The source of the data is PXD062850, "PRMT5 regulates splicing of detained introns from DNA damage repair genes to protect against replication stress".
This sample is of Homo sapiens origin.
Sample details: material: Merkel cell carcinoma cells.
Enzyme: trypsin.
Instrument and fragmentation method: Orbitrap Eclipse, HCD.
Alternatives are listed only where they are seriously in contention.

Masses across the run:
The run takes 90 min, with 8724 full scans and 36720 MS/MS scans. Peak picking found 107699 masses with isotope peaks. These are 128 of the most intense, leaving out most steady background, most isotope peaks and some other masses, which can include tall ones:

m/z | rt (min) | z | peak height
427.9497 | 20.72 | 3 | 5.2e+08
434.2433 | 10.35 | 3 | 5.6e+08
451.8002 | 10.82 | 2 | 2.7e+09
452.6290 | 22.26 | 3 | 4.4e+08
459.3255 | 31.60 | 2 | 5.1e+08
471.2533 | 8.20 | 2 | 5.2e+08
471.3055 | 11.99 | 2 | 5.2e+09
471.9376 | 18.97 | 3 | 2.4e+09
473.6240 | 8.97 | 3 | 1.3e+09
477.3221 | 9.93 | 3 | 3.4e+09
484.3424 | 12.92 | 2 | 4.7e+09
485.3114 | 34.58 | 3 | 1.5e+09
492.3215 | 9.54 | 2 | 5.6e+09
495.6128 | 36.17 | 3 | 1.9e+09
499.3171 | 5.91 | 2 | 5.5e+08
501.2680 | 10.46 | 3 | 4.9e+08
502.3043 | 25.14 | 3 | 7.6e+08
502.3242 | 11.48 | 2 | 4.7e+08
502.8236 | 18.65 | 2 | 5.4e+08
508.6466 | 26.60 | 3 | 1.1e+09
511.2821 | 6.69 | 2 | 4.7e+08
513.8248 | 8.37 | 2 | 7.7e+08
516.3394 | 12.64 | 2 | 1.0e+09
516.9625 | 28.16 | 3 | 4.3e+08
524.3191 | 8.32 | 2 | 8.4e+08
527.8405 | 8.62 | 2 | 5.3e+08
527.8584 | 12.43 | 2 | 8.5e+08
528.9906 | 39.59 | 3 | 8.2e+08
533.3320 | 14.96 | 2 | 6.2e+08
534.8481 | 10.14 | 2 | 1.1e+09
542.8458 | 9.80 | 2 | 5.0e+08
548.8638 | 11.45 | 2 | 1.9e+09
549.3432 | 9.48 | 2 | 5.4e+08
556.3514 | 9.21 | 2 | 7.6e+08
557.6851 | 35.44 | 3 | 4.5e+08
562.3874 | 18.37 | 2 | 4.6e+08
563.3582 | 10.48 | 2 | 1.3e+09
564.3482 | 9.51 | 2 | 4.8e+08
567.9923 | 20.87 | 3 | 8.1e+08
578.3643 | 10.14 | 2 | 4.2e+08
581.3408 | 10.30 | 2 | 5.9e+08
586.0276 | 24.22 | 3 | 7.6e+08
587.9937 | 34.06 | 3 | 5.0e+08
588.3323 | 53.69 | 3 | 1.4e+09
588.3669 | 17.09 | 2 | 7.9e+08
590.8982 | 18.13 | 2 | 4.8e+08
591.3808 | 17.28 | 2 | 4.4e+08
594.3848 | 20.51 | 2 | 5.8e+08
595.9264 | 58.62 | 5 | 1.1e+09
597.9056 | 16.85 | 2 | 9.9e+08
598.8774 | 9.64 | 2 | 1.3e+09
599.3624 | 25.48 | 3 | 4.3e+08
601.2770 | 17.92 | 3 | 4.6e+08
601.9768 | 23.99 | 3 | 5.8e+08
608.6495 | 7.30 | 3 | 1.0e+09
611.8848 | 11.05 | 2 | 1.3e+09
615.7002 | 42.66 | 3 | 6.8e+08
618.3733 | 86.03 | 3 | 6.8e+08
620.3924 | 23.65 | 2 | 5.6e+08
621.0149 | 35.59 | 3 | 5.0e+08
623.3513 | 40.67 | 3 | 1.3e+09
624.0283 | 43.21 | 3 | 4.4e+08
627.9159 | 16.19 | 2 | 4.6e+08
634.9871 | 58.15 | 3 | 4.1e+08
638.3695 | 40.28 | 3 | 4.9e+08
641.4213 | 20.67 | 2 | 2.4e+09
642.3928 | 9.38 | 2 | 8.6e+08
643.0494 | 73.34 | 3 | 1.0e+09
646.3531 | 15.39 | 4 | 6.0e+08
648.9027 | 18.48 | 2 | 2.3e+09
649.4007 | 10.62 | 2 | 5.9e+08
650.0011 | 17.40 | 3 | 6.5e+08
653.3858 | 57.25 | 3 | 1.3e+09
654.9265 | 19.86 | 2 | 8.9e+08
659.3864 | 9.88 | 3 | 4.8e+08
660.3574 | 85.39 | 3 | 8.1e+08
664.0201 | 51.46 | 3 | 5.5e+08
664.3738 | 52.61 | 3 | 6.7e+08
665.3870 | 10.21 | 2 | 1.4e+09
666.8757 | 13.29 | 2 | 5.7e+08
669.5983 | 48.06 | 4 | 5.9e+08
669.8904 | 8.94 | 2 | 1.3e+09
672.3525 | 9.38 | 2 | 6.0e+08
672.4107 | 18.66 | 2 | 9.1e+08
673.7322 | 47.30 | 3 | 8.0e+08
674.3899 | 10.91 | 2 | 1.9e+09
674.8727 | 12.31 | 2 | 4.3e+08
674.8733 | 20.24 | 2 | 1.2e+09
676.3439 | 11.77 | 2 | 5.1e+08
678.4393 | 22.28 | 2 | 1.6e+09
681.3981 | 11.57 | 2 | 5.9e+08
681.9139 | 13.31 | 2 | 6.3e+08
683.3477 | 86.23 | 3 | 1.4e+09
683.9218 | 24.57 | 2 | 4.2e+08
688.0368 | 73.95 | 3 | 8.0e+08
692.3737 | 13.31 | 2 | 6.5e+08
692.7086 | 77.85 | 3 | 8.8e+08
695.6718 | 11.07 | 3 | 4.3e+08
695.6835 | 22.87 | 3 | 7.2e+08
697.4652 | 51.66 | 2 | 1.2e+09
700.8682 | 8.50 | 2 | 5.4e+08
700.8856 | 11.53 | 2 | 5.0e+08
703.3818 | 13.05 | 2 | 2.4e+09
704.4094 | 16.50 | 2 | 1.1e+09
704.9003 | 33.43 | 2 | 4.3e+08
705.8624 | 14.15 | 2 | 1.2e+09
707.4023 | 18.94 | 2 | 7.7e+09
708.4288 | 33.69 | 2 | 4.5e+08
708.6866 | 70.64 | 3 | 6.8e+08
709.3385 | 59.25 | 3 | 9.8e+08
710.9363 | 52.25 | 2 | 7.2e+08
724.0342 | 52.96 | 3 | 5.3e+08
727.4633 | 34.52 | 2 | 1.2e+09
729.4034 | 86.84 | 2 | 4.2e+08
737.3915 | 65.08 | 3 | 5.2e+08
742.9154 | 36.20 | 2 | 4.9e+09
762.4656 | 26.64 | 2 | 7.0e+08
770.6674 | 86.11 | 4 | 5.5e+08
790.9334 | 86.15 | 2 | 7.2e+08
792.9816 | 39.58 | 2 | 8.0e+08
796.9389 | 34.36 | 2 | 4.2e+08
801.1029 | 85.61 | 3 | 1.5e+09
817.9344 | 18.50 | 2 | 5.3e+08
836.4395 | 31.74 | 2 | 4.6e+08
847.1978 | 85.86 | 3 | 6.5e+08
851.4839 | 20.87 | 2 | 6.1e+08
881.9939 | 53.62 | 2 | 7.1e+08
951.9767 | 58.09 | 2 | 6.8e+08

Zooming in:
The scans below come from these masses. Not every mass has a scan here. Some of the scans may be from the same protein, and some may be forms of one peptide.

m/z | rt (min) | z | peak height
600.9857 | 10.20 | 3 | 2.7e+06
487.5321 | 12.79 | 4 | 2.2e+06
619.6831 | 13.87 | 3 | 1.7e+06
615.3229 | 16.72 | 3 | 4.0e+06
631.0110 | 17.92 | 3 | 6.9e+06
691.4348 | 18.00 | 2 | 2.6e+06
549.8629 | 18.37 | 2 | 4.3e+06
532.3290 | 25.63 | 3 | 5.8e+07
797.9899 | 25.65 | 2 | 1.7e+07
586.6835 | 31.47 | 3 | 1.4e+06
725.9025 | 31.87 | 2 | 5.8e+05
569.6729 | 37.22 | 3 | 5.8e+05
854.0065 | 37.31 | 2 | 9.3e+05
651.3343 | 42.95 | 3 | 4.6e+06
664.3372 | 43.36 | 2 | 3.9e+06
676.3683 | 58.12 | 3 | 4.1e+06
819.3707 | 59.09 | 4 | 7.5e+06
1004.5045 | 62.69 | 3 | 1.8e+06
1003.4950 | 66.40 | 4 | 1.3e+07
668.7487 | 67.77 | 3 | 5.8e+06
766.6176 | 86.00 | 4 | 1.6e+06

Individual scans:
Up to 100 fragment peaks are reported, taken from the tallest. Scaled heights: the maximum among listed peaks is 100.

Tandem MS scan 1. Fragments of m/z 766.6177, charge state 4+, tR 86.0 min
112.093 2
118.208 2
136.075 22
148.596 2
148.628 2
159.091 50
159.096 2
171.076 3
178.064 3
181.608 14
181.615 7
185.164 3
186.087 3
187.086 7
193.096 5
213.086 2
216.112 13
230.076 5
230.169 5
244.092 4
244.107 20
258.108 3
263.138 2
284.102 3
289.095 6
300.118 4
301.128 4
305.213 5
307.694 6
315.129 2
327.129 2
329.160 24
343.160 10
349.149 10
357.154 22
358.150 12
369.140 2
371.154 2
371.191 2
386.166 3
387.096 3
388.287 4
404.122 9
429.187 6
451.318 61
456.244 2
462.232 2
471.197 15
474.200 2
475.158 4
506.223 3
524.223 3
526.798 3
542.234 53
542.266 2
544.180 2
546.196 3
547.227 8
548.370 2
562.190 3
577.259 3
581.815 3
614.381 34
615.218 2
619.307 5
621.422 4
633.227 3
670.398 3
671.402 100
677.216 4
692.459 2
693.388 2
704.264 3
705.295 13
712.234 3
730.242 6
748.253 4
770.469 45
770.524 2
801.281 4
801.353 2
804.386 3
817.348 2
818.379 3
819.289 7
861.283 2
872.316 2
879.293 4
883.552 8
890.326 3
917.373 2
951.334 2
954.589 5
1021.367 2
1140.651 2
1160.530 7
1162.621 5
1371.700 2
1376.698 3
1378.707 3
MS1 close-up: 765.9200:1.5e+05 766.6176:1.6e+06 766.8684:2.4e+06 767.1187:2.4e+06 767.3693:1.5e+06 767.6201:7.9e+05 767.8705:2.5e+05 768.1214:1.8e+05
Best match: [Acetyl]-AGWNAYIDNLMADGTC[Carbamidomethyl]QDAAIVGYK[TMTpro] [99%]
Identified fragments: 136.08: imm Y, 159.09: imm W, 171.08: b2+, 186.09: internal NA, 216.11: internal GW-CO, 230.08: internal DN, 244.09: internal QD, 244.11: internal GW, 258.11: internal DAA, 289.10: internal C[Carbamidomethyl]Q, 301.13: internal WN, 305.21: tag ion, 307.69: y2++, 315.13: internal QDA, 329.16: a3+, 343.16: internal IDN, 349.15: internal NAY, 357.15: b3+, 358.15: internal GWN, 371.19: internal DAAI, 386.17: internal QDAA, 404.12: internal C[Carbamidomethyl]QD, 429.19: internal GWNA, 451.32: y1+, 456.24: internal IDNL, 462.23: internal NAYI, 471.20: b4+, 474.20: internal DNLM, 475.16: internal C[Carbamidomethyl]QDA, 506.22: internal YIDN, 524.22: b5-H2O+, 542.23: b5+, 614.38: y2+, 671.40: y3+, 705.30: b6+, 770.47: y4+, 801.35: b7-NH3+, 818.38: b7+, 883.55: y5+, 954.59: y6+, 1140.65: y8+, 1160.53: b10+

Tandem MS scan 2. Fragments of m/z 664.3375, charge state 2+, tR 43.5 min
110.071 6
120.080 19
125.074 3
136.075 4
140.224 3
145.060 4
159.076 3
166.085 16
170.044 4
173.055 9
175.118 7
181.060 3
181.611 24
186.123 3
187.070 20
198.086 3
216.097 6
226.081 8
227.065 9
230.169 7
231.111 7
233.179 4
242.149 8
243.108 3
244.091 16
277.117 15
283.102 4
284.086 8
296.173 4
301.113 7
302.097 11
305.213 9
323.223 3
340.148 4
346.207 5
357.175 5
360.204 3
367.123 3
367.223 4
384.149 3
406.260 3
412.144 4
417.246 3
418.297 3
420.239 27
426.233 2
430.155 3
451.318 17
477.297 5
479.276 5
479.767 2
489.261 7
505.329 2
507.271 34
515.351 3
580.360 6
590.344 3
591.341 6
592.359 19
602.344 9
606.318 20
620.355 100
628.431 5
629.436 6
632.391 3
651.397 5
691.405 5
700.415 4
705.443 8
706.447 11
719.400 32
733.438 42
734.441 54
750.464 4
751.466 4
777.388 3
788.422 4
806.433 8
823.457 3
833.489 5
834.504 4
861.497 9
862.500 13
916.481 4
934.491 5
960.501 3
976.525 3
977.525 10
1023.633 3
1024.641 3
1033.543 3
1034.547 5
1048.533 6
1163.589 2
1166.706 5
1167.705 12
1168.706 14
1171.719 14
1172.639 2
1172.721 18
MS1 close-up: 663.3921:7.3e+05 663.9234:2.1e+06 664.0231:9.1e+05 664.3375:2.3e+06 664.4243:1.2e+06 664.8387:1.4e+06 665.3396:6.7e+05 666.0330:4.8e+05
Best match: [TMTpro]-DSLLQDGEF [99%]
Identified fragments: 120.08: imm F, 166.09: y1+, 277.12: y2-H2O+, 284.09: internal DGE-H2O, 301.11: internal QDG, 302.10: internal DGE, 305.21: tag ion, 357.18: internal LQD, 420.24: b1+, 430.16: internal QDGE, 479.28: a2+, 489.26: b2-H2O+, 507.27: b2+, 592.36: a3+, 602.34: b3-H2O+, 620.36: b3+, 705.44: a4+, 733.44: b4+, 861.50: b5+, 976.53: b6+, 1033.54: b7+

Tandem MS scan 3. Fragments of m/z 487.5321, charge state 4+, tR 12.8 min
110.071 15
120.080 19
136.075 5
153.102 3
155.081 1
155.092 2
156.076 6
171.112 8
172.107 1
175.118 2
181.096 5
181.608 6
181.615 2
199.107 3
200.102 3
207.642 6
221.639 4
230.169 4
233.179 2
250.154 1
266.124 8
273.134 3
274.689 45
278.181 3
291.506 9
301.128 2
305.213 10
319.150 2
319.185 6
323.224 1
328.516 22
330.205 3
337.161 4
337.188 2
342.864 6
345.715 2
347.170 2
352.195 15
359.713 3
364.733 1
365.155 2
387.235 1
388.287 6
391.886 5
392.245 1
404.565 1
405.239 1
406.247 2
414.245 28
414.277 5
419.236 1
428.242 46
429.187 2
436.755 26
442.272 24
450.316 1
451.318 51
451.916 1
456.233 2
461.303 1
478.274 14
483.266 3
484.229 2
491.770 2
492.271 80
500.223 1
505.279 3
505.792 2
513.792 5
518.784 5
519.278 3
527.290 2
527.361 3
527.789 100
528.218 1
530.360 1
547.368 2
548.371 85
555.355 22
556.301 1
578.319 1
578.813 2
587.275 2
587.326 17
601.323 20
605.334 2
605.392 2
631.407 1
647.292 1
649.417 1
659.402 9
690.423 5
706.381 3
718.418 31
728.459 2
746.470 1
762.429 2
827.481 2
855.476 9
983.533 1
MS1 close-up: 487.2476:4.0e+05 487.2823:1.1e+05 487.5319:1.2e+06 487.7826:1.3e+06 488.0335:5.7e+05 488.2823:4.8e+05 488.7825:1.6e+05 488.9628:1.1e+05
Best match: [TMTpro]-HLYHQAFPTPK[TMTpro] [99%]
Identified fragments: 110.07: imm H, 120.08: imm F, 136.08: imm Y, 171.11: internal PT-CO, 172.11: internal QA-CO, 181.10: internal PT-H2O, 199.11: internal PT, 200.10: internal QA, 221.64: b1++, 266.12: internal HQ, 273.13: internal YH-CO, 274.69: y2++, 278.18: b2++, 301.13: internal YH, 305.21: tag ion, 328.52: b5+++, 337.16: internal HQA, 347.17: internal QAF, 352.20: b6+++, 359.71: b3++, 364.73: y4-H2O++, 414.28: a1+, 419.24: b4-H2O++, 428.24: b4++, 429.19: internal YHQ, 442.27: b1+, 451.32: y1+, 483.27: b5-H2O++, 484.23: internal HQAF, 492.27: b5++, 500.22: internal YHQA, 518.78: b6-H2O++, 519.28: b6-NH3++, 527.36: a2+, 527.79: b6++, 530.36: y2-H2O+, 548.37: y2+, 555.36: b2+, 601.32: b7++, 631.41: y3-H2O+, 649.42: y3+, 690.42: a3+, 718.42: b3+, 728.46: y4-H2O+, 746.47: y4+, 827.48: a4+, 855.48: b4+, 983.53: b5+

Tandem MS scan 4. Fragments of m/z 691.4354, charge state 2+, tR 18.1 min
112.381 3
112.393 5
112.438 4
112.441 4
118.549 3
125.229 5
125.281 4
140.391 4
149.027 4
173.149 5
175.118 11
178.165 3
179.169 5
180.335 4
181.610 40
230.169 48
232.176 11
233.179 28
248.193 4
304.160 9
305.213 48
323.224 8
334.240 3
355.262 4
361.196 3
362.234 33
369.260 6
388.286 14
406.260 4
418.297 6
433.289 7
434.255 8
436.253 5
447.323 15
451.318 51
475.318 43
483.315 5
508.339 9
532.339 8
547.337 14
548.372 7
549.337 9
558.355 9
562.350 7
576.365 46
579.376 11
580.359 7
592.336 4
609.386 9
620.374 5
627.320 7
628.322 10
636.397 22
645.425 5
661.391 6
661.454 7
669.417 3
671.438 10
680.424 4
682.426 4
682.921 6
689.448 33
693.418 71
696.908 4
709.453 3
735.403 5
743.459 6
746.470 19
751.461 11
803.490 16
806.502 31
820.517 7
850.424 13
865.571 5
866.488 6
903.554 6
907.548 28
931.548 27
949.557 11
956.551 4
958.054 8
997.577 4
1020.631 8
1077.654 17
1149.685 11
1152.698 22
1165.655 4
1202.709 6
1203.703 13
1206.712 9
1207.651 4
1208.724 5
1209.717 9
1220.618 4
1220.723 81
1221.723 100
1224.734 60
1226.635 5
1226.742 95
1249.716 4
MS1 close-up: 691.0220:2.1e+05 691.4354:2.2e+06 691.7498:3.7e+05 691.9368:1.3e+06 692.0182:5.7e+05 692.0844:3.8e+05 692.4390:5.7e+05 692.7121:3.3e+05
Best match: [TMTpro]-GLTLGGQK[TMTpro] [99%]
Identified fragments: 305.21: tag ion, 334.24: a1+, 362.23: b1+, 447.32: a2+, 451.32: y1+, 475.32: b2+, 548.37: a3+, 558.36: b3-H2O+, 562.35: y2-NH3+, 576.37: b3+, 579.38: y2+, 636.40: y3+, 661.45: a4+, 671.44: b4-H2O+, 682.43: precursor-H2O++, 682.92: precursor-NH3++, 689.45: b4+, 693.42: y4+, 746.47: b5+, 803.49: b6+, 806.50: y5+, 903.55: a7+, 907.55: y6+, 931.55: b7+, 1020.63: y7+

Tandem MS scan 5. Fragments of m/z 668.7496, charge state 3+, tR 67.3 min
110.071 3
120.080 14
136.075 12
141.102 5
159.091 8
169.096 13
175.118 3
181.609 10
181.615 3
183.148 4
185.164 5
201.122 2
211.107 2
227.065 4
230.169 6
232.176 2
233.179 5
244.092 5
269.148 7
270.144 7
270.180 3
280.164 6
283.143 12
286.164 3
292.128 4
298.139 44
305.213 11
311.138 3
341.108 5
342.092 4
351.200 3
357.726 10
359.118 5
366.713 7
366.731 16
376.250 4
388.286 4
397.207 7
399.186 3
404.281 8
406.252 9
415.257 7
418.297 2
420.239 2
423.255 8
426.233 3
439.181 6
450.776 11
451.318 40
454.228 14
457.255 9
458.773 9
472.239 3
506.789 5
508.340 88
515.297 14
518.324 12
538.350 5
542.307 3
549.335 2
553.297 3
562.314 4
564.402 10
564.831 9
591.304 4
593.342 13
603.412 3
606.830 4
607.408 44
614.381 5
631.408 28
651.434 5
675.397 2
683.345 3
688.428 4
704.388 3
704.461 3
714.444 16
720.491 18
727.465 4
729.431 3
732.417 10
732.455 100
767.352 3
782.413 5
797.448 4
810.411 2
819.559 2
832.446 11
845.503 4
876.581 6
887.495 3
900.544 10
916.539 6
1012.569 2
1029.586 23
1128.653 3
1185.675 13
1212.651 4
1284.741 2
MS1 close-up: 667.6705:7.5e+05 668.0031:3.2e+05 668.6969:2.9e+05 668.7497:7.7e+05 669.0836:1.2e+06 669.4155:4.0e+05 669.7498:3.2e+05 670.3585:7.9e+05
Best match: [TMTpro]-VNITPAEVGVLVGK[TMTpro] [99%]
Identified fragments: 141.10: internal PA-CO, 169.10: internal PA, 270.14: internal TPA, 270.18: internal GVL, 298.14: internal PAE, 305.21: tag ion, 397.21: internal PAEV, 399.19: internal TPAE, 404.28: b1+, 426.23: internal NITP, 451.32: y1+, 454.23: internal PAEVG, 508.34: y2+, 518.32: b2+, 553.30: internal PAEVGV, 603.41: a3+, 607.41: y3+, 614.38: b3-NH3+, 631.41: b3+, 704.46: a4+, 714.44: b4-H2O+, 720.49: y4+, 732.46: b4+, 819.56: y5+, 876.58: y6+, 900.54: b6+, 1012.57: b7-NH3+, 1029.59: b7+, 1128.65: b8+, 1185.68: b9+, 1284.74: b10+

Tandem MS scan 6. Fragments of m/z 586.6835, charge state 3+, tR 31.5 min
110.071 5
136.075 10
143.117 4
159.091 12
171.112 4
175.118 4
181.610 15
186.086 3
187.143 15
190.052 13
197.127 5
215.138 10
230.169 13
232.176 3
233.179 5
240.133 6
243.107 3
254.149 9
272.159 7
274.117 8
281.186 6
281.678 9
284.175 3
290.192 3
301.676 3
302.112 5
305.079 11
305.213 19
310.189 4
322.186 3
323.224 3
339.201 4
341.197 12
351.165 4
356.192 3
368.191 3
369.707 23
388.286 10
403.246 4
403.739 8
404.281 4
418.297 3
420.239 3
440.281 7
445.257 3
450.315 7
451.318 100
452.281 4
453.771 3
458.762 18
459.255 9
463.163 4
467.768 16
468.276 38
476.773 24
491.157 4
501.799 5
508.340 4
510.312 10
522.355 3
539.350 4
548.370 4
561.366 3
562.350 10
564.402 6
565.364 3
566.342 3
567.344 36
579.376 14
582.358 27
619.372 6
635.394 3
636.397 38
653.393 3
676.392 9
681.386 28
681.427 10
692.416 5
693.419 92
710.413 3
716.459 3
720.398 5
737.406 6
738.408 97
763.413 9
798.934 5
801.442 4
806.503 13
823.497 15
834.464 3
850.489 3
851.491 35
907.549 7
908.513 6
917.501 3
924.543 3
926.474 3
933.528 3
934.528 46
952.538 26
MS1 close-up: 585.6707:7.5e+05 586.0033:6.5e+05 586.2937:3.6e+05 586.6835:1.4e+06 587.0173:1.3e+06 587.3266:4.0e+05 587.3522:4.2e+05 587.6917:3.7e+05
Against scan 4, the neutral mass is about 376.17 Da heavier. Recurring here: that scan's y1+, y2+, y3+, y4+, y5+ and y6+. Shifted by that mass: that scan's b1+ to 738.41 (b4+ here), b2+ to 851.49 (b5+ here), b3+ to 952.54 (b6+ here).
Best match: [TMTpro]-YVNGLTLGGQK[TMTpro] [99%]
Identified fragments: 136.08: imm Y, 143.12: internal GL-CO, 171.11: internal GL, 186.09: internal GQ, 187.14: internal LT-CO, 197.13: internal LT-H2O, 215.14: internal LT, 243.11: internal GGQ, 254.15: internal GLT-H2O, 272.16: internal GLT, 281.68: y2-NH3++, 290.19: y2++, 305.21: tag ion, 310.19: y3-NH3++, 356.19: internal LGGQ, 440.28: a1+, 451.32: y1+, 468.28: b1+, 539.35: a2+, 561.37: y2-H2O+, 562.35: y2-NH3+, 567.34: b2+, 579.38: y2+, 619.37: y3-NH3+, 636.40: y3+, 653.39: a3+, 676.39: y4-NH3+, 681.39: b3+, 693.42: y4+, 710.41: a4+, 720.40: b4-H2O+, 738.41: b4+, 806.50: y5+, 823.50: a5+, 834.46: b5-NH3+, 851.49: b5+, 907.55: y6+, 924.54: a6+, 934.53: b6-H2O+, 952.54: b6+

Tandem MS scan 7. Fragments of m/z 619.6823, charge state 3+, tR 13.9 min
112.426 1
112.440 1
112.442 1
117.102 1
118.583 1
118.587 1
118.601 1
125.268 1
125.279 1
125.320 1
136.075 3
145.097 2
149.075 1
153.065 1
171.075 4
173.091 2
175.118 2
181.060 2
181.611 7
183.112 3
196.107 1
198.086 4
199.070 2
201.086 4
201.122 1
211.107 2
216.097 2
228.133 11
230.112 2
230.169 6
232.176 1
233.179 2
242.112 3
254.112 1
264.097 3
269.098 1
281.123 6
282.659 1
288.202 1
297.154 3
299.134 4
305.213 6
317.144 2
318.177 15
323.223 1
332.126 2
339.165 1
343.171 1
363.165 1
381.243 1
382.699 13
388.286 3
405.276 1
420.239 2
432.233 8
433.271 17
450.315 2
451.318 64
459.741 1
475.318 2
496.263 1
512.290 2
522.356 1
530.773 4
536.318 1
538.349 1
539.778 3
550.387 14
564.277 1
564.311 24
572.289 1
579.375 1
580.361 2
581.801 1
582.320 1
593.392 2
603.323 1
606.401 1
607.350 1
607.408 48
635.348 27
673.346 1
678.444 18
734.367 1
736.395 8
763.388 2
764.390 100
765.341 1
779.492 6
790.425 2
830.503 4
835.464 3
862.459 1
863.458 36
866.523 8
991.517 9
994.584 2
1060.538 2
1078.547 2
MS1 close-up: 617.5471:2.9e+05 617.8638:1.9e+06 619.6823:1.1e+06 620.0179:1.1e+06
Best match: [TMTpro]-QMAEVQSTAGVK[TMTpro] [99%]
Identified fragments: 145.10: internal TA-CO, 173.09: internal TA, 198.09: internal QS-H2O, 201.09: internal AE, 216.10: internal QS, 228.13: internal VQ, 230.11: internal TAG, 299.13: internal QST-H2O, 305.21: tag ion, 317.14: internal QST, 332.13: internal MAE, 381.24: y5-H2O++, 405.28: a1+, 433.27: b1+, 451.32: y1+, 536.32: a2+, 550.39: y2+, 564.31: b2+, 607.35: a3+, 607.41: y3+, 635.35: b3+, 678.44: y4+, 736.40: a4+, 764.39: b4+, 779.49: y5+, 835.46: a5+, 863.46: b5+, 866.52: y6+, 991.52: b6+, 994.58: y7+, 1060.54: b7-H2O+, 1078.55: b7+

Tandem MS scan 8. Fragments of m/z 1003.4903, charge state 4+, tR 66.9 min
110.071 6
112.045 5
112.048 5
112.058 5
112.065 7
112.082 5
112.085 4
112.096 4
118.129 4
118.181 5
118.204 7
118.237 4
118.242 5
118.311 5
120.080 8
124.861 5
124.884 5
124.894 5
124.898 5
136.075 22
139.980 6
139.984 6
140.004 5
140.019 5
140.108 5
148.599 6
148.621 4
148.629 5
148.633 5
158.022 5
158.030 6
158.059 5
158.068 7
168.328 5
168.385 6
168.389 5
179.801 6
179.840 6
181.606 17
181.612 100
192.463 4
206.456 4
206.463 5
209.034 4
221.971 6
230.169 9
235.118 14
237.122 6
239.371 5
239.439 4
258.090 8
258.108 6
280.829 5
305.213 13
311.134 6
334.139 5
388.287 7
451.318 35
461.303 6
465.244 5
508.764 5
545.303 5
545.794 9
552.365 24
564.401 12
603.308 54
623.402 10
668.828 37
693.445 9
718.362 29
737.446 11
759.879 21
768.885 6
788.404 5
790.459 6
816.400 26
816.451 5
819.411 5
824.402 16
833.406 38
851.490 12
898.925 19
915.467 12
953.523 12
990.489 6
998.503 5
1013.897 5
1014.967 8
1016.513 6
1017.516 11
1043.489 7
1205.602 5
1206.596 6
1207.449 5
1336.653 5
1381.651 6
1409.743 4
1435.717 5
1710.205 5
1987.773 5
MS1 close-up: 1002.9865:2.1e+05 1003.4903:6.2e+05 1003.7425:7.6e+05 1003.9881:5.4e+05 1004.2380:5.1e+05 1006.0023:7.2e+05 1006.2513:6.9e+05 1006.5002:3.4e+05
Best match: [TMTpro]-GVVTEYHDMVTEMYSGPC[Carbamidomethyl]VAMEIQQNNATK[TMTpro] [90%]
Identified fragments: 110.07: imm H, 136.08: imm Y, 258.09: internal PC[Carbamidomethyl], 305.21: tag ion, 451.32: y1+, 461.30: b2+, 545.30: y7-H2O++, 545.79: b7++, 552.37: y2+, 603.31: b8++, 623.40: y3+, 668.83: b9++, 718.36: b10++, 737.45: y4+, 759.88: b11-H2O++, 768.89: b11++, 790.46: b5+, 824.40: b12-H2O++, 833.41: b12++, 851.49: y5+, 898.93: b13++, 953.52: b6+, 1014.97: b15-H2O++, 1205.60: b8+, 1206.60: b8+ 13C, 1336.65: b9+, 1435.72: b10+

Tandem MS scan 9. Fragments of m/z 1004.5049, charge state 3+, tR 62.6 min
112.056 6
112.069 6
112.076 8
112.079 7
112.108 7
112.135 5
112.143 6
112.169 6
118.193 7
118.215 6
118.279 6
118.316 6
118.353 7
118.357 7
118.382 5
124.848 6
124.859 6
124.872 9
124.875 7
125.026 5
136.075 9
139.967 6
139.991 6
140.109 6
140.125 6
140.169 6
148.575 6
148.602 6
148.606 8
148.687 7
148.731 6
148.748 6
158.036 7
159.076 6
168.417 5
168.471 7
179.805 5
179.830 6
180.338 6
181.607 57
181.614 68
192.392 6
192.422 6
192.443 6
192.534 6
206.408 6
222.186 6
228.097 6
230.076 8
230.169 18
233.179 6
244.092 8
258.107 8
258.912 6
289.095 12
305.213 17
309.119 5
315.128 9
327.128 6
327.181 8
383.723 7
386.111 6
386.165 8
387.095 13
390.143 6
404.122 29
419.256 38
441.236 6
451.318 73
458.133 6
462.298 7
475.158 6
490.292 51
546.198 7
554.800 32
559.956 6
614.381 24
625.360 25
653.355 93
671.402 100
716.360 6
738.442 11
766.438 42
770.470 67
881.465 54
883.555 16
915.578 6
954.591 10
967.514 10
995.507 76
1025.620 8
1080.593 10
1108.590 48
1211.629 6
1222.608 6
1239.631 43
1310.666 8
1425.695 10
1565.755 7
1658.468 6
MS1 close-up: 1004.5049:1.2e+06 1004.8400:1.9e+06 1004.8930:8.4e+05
Compared with scan 1, the neutral mass is about 51.95 Da lighter. Recurring here: that scan's y1+, y2+, y3+, y4+, y5+ and y6+. Moved by the same mass: scan 1's b4+ to 419.26 (b1+ here), b5+ to 490.29 (b2+ here), b6+ to 653.36 (b3+ here), b7+ to 766.44 (b4+ here), b10+ to 1108.59 (b7+ here).
Best match: [TMTpro]-NAYIDNLMADGTC[Carbamidomethyl]QDAAIVGYK[TMTpro] [99%]
Identified fragments: 136.08: imm Y, 159.08: internal GT, 230.08: internal DN, 244.09: internal QD, 258.11: internal DAA, 289.10: internal C[Carbamidomethyl]Q, 305.21: tag ion, 315.13: internal QDA, 386.17: internal QDAA, 390.14: internal TC[Carbamidomethyl]Q, 404.12: internal C[Carbamidomethyl]QD, 419.26: b1+, 451.32: y1+, 462.30: a2+, 475.16: internal C[Carbamidomethyl]QDA, 490.29: b2+, 614.38: y2+, 625.36: a3+, 653.36: b3+, 671.40: y3+, 738.44: a4+, 766.44: b4+, 770.47: y4+, 881.47: b5+, 883.56: y5+, 954.59: y6+, 967.51: a6+, 995.51: b6+, 1025.62: y7+, 1080.59: a7+, 1108.59: b7+, 1211.63: a8+, 1222.61: b8-NH3+, 1239.63: b8+, 1310.67: b9+, 1425.70: b10+, 1565.76: b12-H2O+

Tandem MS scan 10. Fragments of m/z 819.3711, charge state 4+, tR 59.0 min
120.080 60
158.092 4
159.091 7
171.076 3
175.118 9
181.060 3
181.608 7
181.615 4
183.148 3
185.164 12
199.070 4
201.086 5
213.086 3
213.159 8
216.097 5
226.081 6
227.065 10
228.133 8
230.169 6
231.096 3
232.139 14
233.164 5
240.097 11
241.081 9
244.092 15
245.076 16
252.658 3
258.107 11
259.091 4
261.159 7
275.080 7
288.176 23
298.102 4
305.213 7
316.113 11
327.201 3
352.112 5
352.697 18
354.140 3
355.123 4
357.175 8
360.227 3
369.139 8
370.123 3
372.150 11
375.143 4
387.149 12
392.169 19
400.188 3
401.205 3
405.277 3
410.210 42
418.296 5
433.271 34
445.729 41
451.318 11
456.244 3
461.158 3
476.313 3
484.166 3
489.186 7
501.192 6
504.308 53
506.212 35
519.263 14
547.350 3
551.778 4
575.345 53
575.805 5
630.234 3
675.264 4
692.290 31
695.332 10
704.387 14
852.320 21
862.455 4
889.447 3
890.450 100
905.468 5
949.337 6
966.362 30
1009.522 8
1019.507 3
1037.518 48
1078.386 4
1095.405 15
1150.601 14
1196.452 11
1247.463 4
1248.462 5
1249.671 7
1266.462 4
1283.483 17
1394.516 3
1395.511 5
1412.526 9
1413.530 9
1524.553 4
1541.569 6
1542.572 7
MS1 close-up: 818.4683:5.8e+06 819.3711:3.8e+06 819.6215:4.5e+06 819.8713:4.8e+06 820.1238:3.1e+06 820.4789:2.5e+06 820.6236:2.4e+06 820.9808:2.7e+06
Best match: [TMTpro]-QAAEDAFLVINEQEESTENC[Carbamidomethyl]WNC[Carbamidomethyl]GR [99%]
Identified fragments: 120.08: imm F, 158.09: y1-NH3+, 159.09: imm W, 175.12: y1+, 185.16: internal LV-CO, 201.09: internal AE, 213.09: internal TE-H2O, 213.16: internal LV, 216.10: internal NE-CO, 226.08: internal NE-H2O, 227.07: internal ED-H2O, 228.13: internal IN, 231.10: internal TE, 232.14: y2+, 233.16: internal FL-CO, 240.10: internal EQ-H2O, 241.08: internal EE-H2O, 244.09: internal NE, 245.08: internal ED, 258.11: internal EQ, 259.09: internal EE, 261.16: internal FL, 275.08: internal NC[Carbamidomethyl], 298.10: internal AED-H2O, 305.21: tag ion, 316.11: internal AED, 327.20: internal VIN, 354.14: internal NEQ-H2O, 357.18: internal INE, 360.23: internal FLV, 369.14: internal EQE-H2O, 372.15: internal NEQ, 375.14: y3-NH3+, 387.15: internal EQE, 392.17: y3+, 405.28: a1+, 433.27: b1+, 456.24: internal VINE, 461.16: internal NC[Carbamidomethyl]W, 476.31: a2+, 489.19: y4-NH3+, 501.19: internal NEQE, 504.31: b2+, 506.21: y4+, 547.35: a3+, 575.35: b3+, 675.26: y5-NH3+, 692.29: y5+, 704.39: b4+, 852.32: y6+, 862.46: a6+, 890.45: b6+, 949.34: y7-NH3+, 966.36: y7+, 1009.52: a7+, 1019.51: b7-H2O+, 1037.52: b7+, 1078.39: y8-NH3+, 1095.41: y8+, 1150.60: b8+, 1196.45: y9+, 1249.67: b9+, 1266.46: y10-NH3+, 1283.48: y10+, 1394.52: y11-H2O+, 1395.51: y11-NH3+, 1412.53: y11+, 1413.53: y11+ 13C, 1524.55: y12-NH3+, 1541.57: y12+, 1542.57: y12+ 13C

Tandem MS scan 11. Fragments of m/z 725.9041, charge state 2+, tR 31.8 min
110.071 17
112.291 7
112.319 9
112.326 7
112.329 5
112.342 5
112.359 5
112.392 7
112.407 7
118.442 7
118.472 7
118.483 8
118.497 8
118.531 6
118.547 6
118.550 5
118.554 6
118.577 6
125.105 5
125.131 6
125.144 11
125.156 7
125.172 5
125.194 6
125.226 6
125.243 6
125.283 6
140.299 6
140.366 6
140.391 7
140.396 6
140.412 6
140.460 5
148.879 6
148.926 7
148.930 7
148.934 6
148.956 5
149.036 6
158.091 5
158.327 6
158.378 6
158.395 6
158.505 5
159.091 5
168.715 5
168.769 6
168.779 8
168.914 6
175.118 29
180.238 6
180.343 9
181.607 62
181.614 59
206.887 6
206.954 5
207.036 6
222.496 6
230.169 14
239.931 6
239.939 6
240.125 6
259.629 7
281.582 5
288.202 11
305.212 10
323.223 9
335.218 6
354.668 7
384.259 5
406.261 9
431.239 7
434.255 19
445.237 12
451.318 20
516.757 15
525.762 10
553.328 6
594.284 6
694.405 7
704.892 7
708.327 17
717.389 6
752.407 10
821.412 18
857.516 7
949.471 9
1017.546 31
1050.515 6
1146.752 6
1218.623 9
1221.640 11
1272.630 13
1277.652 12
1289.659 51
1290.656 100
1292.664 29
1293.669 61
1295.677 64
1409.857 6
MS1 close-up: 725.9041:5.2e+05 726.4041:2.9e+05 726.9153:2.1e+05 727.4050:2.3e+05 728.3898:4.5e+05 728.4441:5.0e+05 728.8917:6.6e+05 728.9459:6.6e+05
Best match: [TMTpro]-EC[Carbamidomethyl]GGLQTLLR [99%]
Identified fragments: 158.09: y1-NH3+, 175.12: y1+, 288.20: y2+, 305.21: tag ion, 384.26: y3-NH3+, 406.26: a1+, 434.26: b1+, 594.28: b2+, 708.33: b4+, 717.39: precursor-NH3++, 821.41: b5+, 857.52: y8+, 949.47: b6+, 1017.55: y9+, 1050.52: b7+

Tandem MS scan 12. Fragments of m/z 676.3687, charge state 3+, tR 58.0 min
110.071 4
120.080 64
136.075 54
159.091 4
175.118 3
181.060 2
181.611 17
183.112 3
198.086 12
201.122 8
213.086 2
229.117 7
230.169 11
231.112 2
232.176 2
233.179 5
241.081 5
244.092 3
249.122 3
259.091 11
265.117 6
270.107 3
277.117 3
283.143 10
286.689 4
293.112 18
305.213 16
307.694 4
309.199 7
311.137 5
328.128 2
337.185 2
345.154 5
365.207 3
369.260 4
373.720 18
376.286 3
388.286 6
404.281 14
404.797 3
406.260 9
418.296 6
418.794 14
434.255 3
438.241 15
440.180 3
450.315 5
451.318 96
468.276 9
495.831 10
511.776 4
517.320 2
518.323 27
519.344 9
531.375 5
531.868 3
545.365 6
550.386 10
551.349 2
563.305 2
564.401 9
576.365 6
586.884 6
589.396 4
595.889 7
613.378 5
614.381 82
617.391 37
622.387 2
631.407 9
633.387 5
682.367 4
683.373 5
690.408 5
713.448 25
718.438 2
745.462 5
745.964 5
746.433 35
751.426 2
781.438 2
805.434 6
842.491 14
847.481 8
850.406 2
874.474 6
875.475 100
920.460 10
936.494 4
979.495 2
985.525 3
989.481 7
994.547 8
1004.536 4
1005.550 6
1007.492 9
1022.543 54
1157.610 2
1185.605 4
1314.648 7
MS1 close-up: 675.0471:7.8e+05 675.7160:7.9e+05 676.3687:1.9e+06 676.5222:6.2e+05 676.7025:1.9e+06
Best match: [TMTpro]-VNVEEFYEVYK[TMTpro] [99%]
Identified fragments: 120.08: imm F, 136.08: imm Y, 201.12: internal VE-CO, 229.12: internal VE, 241.08: internal EE-H2O, 249.12: internal EF-CO, 259.09: internal EE, 265.12: internal YE-CO, 277.12: internal EF, 283.14: internal FY-CO, 293.11: internal YE, 305.21: tag ion, 307.69: y2++, 311.14: internal FY, 376.29: a1+, 404.28: b1+, 440.18: internal EFY, 451.32: y1+, 518.32: b2+, 589.40: a3+, 614.38: y2+, 617.39: b3+, 713.45: y3+, 718.44: a4+, 746.43: b4+, 842.49: y4+, 847.48: a5+, 875.48: b5+, 994.55: a6+, 1004.54: b6-H2O+, 1005.55: y5+, 1022.54: b6+, 1157.61: a7+, 1185.61: b7+, 1314.65: b8+

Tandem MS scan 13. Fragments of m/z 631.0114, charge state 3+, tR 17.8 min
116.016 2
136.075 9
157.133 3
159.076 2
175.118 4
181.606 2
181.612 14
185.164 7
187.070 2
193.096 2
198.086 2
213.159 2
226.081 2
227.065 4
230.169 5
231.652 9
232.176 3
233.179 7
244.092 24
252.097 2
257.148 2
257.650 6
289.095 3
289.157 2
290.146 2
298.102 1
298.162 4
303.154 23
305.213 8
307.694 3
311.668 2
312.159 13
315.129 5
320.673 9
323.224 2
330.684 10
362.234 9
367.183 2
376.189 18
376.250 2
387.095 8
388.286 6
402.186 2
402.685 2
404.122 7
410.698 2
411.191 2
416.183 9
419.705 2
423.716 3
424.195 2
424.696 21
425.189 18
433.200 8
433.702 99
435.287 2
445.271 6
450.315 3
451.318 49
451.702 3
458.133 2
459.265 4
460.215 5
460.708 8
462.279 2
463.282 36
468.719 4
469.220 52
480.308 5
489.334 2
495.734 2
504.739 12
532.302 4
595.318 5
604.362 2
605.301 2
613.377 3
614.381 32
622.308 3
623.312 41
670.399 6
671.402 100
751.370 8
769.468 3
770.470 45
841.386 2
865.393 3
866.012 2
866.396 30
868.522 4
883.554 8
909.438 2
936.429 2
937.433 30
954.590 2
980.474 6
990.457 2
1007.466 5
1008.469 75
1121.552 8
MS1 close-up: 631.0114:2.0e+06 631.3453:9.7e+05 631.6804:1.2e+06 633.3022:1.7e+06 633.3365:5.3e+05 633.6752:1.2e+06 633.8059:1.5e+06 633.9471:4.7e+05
Against scan 9, the neutral mass is about 1120.48 Da lighter. Recurring here: scan 9's y1+, y2+, y3+, y4+, y5+ and y6+.
Best match: [TMTpro]-GTC[Carbamidomethyl]QDAAIVGYK[TMTpro] [99%]
Identified fragments: 136.08: imm Y, 159.08: internal DA-CO, 185.16: internal IV-CO, 187.07: internal DA, 213.16: internal IV, 244.09: internal QD, 289.10: internal C[Carbamidomethyl]Q, 305.21: tag ion, 307.69: y2++, 315.13: internal QDA, 362.23: b1+, 404.12: internal C[Carbamidomethyl]QD, 435.29: a2+, 445.27: b2-H2O+, 451.32: y1+, 463.28: b2+, 595.32: a3+, 605.30: b3-H2O+, 614.38: y2+, 623.31: b3+, 671.40: y3+, 751.37: b4+, 770.47: y4+, 866.40: b5+, 883.55: y5+, 909.44: a6+, 937.43: b6+, 954.59: y6+, 980.47: a7+, 990.46: b7-H2O+, 1008.47: b7+, 1121.55: b8+

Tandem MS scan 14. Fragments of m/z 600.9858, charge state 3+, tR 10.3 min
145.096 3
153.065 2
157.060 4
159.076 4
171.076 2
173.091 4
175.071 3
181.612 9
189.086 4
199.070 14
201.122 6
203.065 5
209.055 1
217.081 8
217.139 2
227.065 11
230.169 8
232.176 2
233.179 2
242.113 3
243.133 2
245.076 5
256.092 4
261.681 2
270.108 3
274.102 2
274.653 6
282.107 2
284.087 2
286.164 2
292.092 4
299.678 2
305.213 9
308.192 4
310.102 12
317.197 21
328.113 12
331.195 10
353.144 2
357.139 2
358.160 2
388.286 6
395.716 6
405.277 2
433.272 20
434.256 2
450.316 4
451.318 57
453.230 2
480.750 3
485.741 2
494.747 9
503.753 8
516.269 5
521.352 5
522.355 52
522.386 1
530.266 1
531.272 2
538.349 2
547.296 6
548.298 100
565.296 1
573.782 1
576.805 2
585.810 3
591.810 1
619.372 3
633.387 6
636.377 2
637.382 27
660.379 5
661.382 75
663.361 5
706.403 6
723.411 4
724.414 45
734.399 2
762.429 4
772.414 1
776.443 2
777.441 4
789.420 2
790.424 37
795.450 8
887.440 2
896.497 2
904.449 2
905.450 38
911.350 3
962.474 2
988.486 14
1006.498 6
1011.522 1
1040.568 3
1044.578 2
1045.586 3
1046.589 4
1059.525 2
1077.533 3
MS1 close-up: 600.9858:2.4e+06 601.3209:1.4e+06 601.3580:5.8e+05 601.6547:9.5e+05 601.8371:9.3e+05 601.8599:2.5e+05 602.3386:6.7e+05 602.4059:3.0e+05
Best match: [TMTpro]-QDIEDTASDAK[TMTpro] [99%]
Identified fragments: 145.10: internal TA-CO, 159.08: internal AS, 173.09: internal TA, 175.07: internal SD-CO, 189.09: internal DT-CO, 199.07: internal DT-H2O, 203.07: internal SD, 217.08: internal DT, 227.07: internal ED-H2O, 243.13: internal IE, 245.08: internal ED, 256.09: internal ASD-H2O, 261.68: y2++, 274.10: internal ASD, 305.21: tag ion, 358.16: internal DIE, 405.28: a1+, 433.27: b1+, 451.32: y1+, 522.36: y2+, 531.27: b2-NH3+, 548.30: b2+, 619.37: y3-H2O+, 633.39: a3+, 637.38: y3+, 661.38: b3+, 706.40: y4-H2O+, 724.41: y4+, 762.43: a4+, 772.41: b4-H2O+, 777.44: y5-H2O+, 790.42: b4+, 795.45: y5+, 887.44: b5-H2O+, 896.50: y6+, 905.45: b5+, 988.49: b6-H2O+, 1006.50: b6+, 1011.52: y7+, 1059.53: b7-H2O+, 1077.53: b7+

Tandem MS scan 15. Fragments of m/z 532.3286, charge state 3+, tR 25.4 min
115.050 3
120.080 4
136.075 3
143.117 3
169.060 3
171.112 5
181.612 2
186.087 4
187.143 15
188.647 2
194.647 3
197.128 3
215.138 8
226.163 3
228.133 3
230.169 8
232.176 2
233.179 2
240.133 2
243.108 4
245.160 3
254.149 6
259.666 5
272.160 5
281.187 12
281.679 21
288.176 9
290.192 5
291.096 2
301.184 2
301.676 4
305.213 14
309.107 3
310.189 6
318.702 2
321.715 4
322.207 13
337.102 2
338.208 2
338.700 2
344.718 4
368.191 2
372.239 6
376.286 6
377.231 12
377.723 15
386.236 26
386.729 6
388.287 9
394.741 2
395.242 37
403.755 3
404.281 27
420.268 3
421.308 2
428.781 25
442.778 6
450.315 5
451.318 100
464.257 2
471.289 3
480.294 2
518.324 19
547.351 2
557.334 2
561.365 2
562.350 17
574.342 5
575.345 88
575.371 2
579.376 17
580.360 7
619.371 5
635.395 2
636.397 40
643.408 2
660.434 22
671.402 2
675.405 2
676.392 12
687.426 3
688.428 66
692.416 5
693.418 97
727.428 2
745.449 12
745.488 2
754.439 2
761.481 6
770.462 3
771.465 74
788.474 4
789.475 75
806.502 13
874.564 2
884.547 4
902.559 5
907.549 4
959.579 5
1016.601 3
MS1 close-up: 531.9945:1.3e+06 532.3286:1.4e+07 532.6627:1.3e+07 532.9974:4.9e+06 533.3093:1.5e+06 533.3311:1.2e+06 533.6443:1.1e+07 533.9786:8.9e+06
Relative to scan 6, this peptide measures about 163.06 Da lighter. Shared peaks include scan 6's y1+, y2+, y2++, y3+, y4+, y5+ and y6+. Shifted by that mass: scan 6's b2+ to 404.28 (b1+ here), b3+ to 518.32 (b2+ here), b4+ to 575.35 (b3+ here), b5+ to 688.43 (b4+ here), b6+ to 789.48 (b5+ here).
Best match: [TMTpro]-VNGLTLGGQK[TMTpro] [99%]
Identified fragments: 115.05: internal GG, 143.12: internal GL-CO, 171.11: internal GL, 186.09: internal GQ, 187.14: internal LT-CO, 197.13: internal LT-H2O, 215.14: internal LT, 226.16: y1++, 228.13: internal LGG, 243.11: internal GGQ, 254.15: internal GLT-H2O, 272.16: internal GLT, 281.68: y2-NH3++, 290.19: y2++, 305.21: tag ion, 310.19: y3-NH3++, 318.70: y3++, 338.70: y4-NH3++, 376.29: a1+, 395.24: y5-NH3++, 403.76: y5++, 404.28: b1+, 451.32: y1+, 518.32: b2+, 547.35: a3+, 557.33: b3-H2O+, 561.37: y2-H2O+, 562.35: y2-NH3+, 575.35: b3+, 579.38: y2+, 619.37: y3-NH3+, 636.40: y3+, 660.43: a4+, 671.40: b4-NH3+, 675.41: y4-H2O+, 676.39: y4-NH3+, 688.43: b4+, 693.42: y4+, 761.48: a5+, 771.47: b5-H2O+, 789.48: b5+, 806.50: y5+, 874.56: a6+, 884.55: b6-H2O+, 902.56: b6+, 907.55: y6+, 959.58: b7+, 1016.60: b8+

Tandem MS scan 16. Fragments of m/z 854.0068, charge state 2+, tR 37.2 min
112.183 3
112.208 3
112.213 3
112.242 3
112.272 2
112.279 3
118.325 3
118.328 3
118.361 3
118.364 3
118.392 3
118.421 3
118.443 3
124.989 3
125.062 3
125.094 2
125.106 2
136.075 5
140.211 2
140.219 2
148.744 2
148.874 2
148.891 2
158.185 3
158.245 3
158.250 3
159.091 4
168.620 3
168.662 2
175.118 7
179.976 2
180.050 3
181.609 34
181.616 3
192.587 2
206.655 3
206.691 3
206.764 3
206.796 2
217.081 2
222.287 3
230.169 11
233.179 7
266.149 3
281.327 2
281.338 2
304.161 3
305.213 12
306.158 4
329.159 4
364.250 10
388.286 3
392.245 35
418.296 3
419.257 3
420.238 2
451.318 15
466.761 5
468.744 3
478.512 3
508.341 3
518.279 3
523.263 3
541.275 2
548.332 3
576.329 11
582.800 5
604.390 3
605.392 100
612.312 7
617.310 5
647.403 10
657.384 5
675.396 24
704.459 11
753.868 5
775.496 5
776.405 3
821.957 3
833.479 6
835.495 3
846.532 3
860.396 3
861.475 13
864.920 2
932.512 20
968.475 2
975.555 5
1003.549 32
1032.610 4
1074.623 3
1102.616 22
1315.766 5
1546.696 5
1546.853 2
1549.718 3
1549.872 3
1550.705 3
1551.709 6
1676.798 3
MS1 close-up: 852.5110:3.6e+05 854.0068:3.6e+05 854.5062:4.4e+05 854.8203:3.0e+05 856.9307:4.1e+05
Best match: [TMTpro]-SPSVWAAVPGK[TMTpro] [99%]
Identified fragments: 159.09: imm W, 305.21: tag ion, 329.16: internal WAA, 364.25: a1+, 392.25: b1+, 451.32: y1+, 508.34: y2+, 541.28: internal PSVWA, 548.33: a3+, 576.33: b3+, 605.39: y3+, 612.31: internal PSVWAA, 647.40: a4+, 657.38: b4-H2O+, 675.40: b4+, 704.46: y4+, 775.50: y5+, 833.48: a5+, 846.53: y6+, 861.48: b5+, 932.51: b6+, 975.56: a7+, 1003.55: b7+, 1032.61: y7+, 1074.62: a8+, 1102.62: b8+, 1315.77: y10+

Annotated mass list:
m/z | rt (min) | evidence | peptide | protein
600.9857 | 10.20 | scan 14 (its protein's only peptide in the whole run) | [TMTpro]-QDIEDTASDAK[TMTpro] | RFX5 (rests on one peptide)
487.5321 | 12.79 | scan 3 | [TMTpro]-HLYHQAFPTPK[TMTpro] | ATL1
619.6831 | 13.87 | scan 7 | [TMTpro]-QMAEVQSTAGVK[TMTpro] | NRXN1
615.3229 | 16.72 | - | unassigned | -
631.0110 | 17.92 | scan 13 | [TMTpro]-GTC[Carbamidomethyl]QDAAIVGYK[TMTpro] | PFN1
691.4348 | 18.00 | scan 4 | [TMTpro]-GLTLGGQK[TMTpro] | PFN1
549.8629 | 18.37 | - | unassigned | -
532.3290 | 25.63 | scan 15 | [TMTpro]-VNGLTLGGQK[TMTpro] | PFN1
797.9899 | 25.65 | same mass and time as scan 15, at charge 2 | [TMTpro]-VNGLTLGGQK[TMTpro] | PFN1
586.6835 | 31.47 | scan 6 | [TMTpro]-YVNGLTLGGQK[TMTpro] | PFN1
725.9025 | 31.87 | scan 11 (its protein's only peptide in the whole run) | [TMTpro]-EC[Carbamidomethyl]GGLQTLLR | TRMT44 (rests on one peptide)
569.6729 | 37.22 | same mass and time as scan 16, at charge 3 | [TMTpro]-SPSVWAAVPGK[TMTpro] | PFN1
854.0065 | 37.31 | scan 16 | [TMTpro]-SPSVWAAVPGK[TMTpro] | PFN1
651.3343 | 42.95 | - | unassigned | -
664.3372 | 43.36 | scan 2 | [TMTpro]-DSLLQDGEF | PFN1
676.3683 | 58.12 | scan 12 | [TMTpro]-VNVEEFYEVYK[TMTpro] | NME7
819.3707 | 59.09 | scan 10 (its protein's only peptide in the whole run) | [TMTpro]-QAAEDAFLVINEQEESTENC[Carbamidomethyl]WNC[Carbamidomethyl]GR | CBFA2T2 (rests on one peptide)
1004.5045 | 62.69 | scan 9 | [TMTpro]-NAYIDNLMADGTC[Carbamidomethyl]QDAAIVGYK[TMTpro] | PFN1
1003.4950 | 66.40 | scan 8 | [TMTpro]-GVVTEYHDMVTEMYSGPC[Carbamidomethyl]VAMEIQQNNATK[TMTpro] | NME7
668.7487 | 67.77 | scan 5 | [TMTpro]-VNITPAEVGVLVGK[TMTpro] | PFN1
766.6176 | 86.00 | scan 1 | [Acetyl]-AGWNAYIDNLMADGTC[Carbamidomethyl]QDAAIVGYK[TMTpro] | PFN1

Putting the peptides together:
- Scans 1, 2, 4, 5, 6, 9, 13, 15 and 16: 9 peptides of Profilin-1 (PFN1, P07737). These scans cover residues 2-26, 28-38, 41-54, 60-70 and 76-84 of its 140 residues.
- Scans 8 and 12: 2 peptides of Nucleoside diphosphate kinase homolog 7 (NME7, Q9Y5B8). These scans cover residues 279-319 of its 376 residues.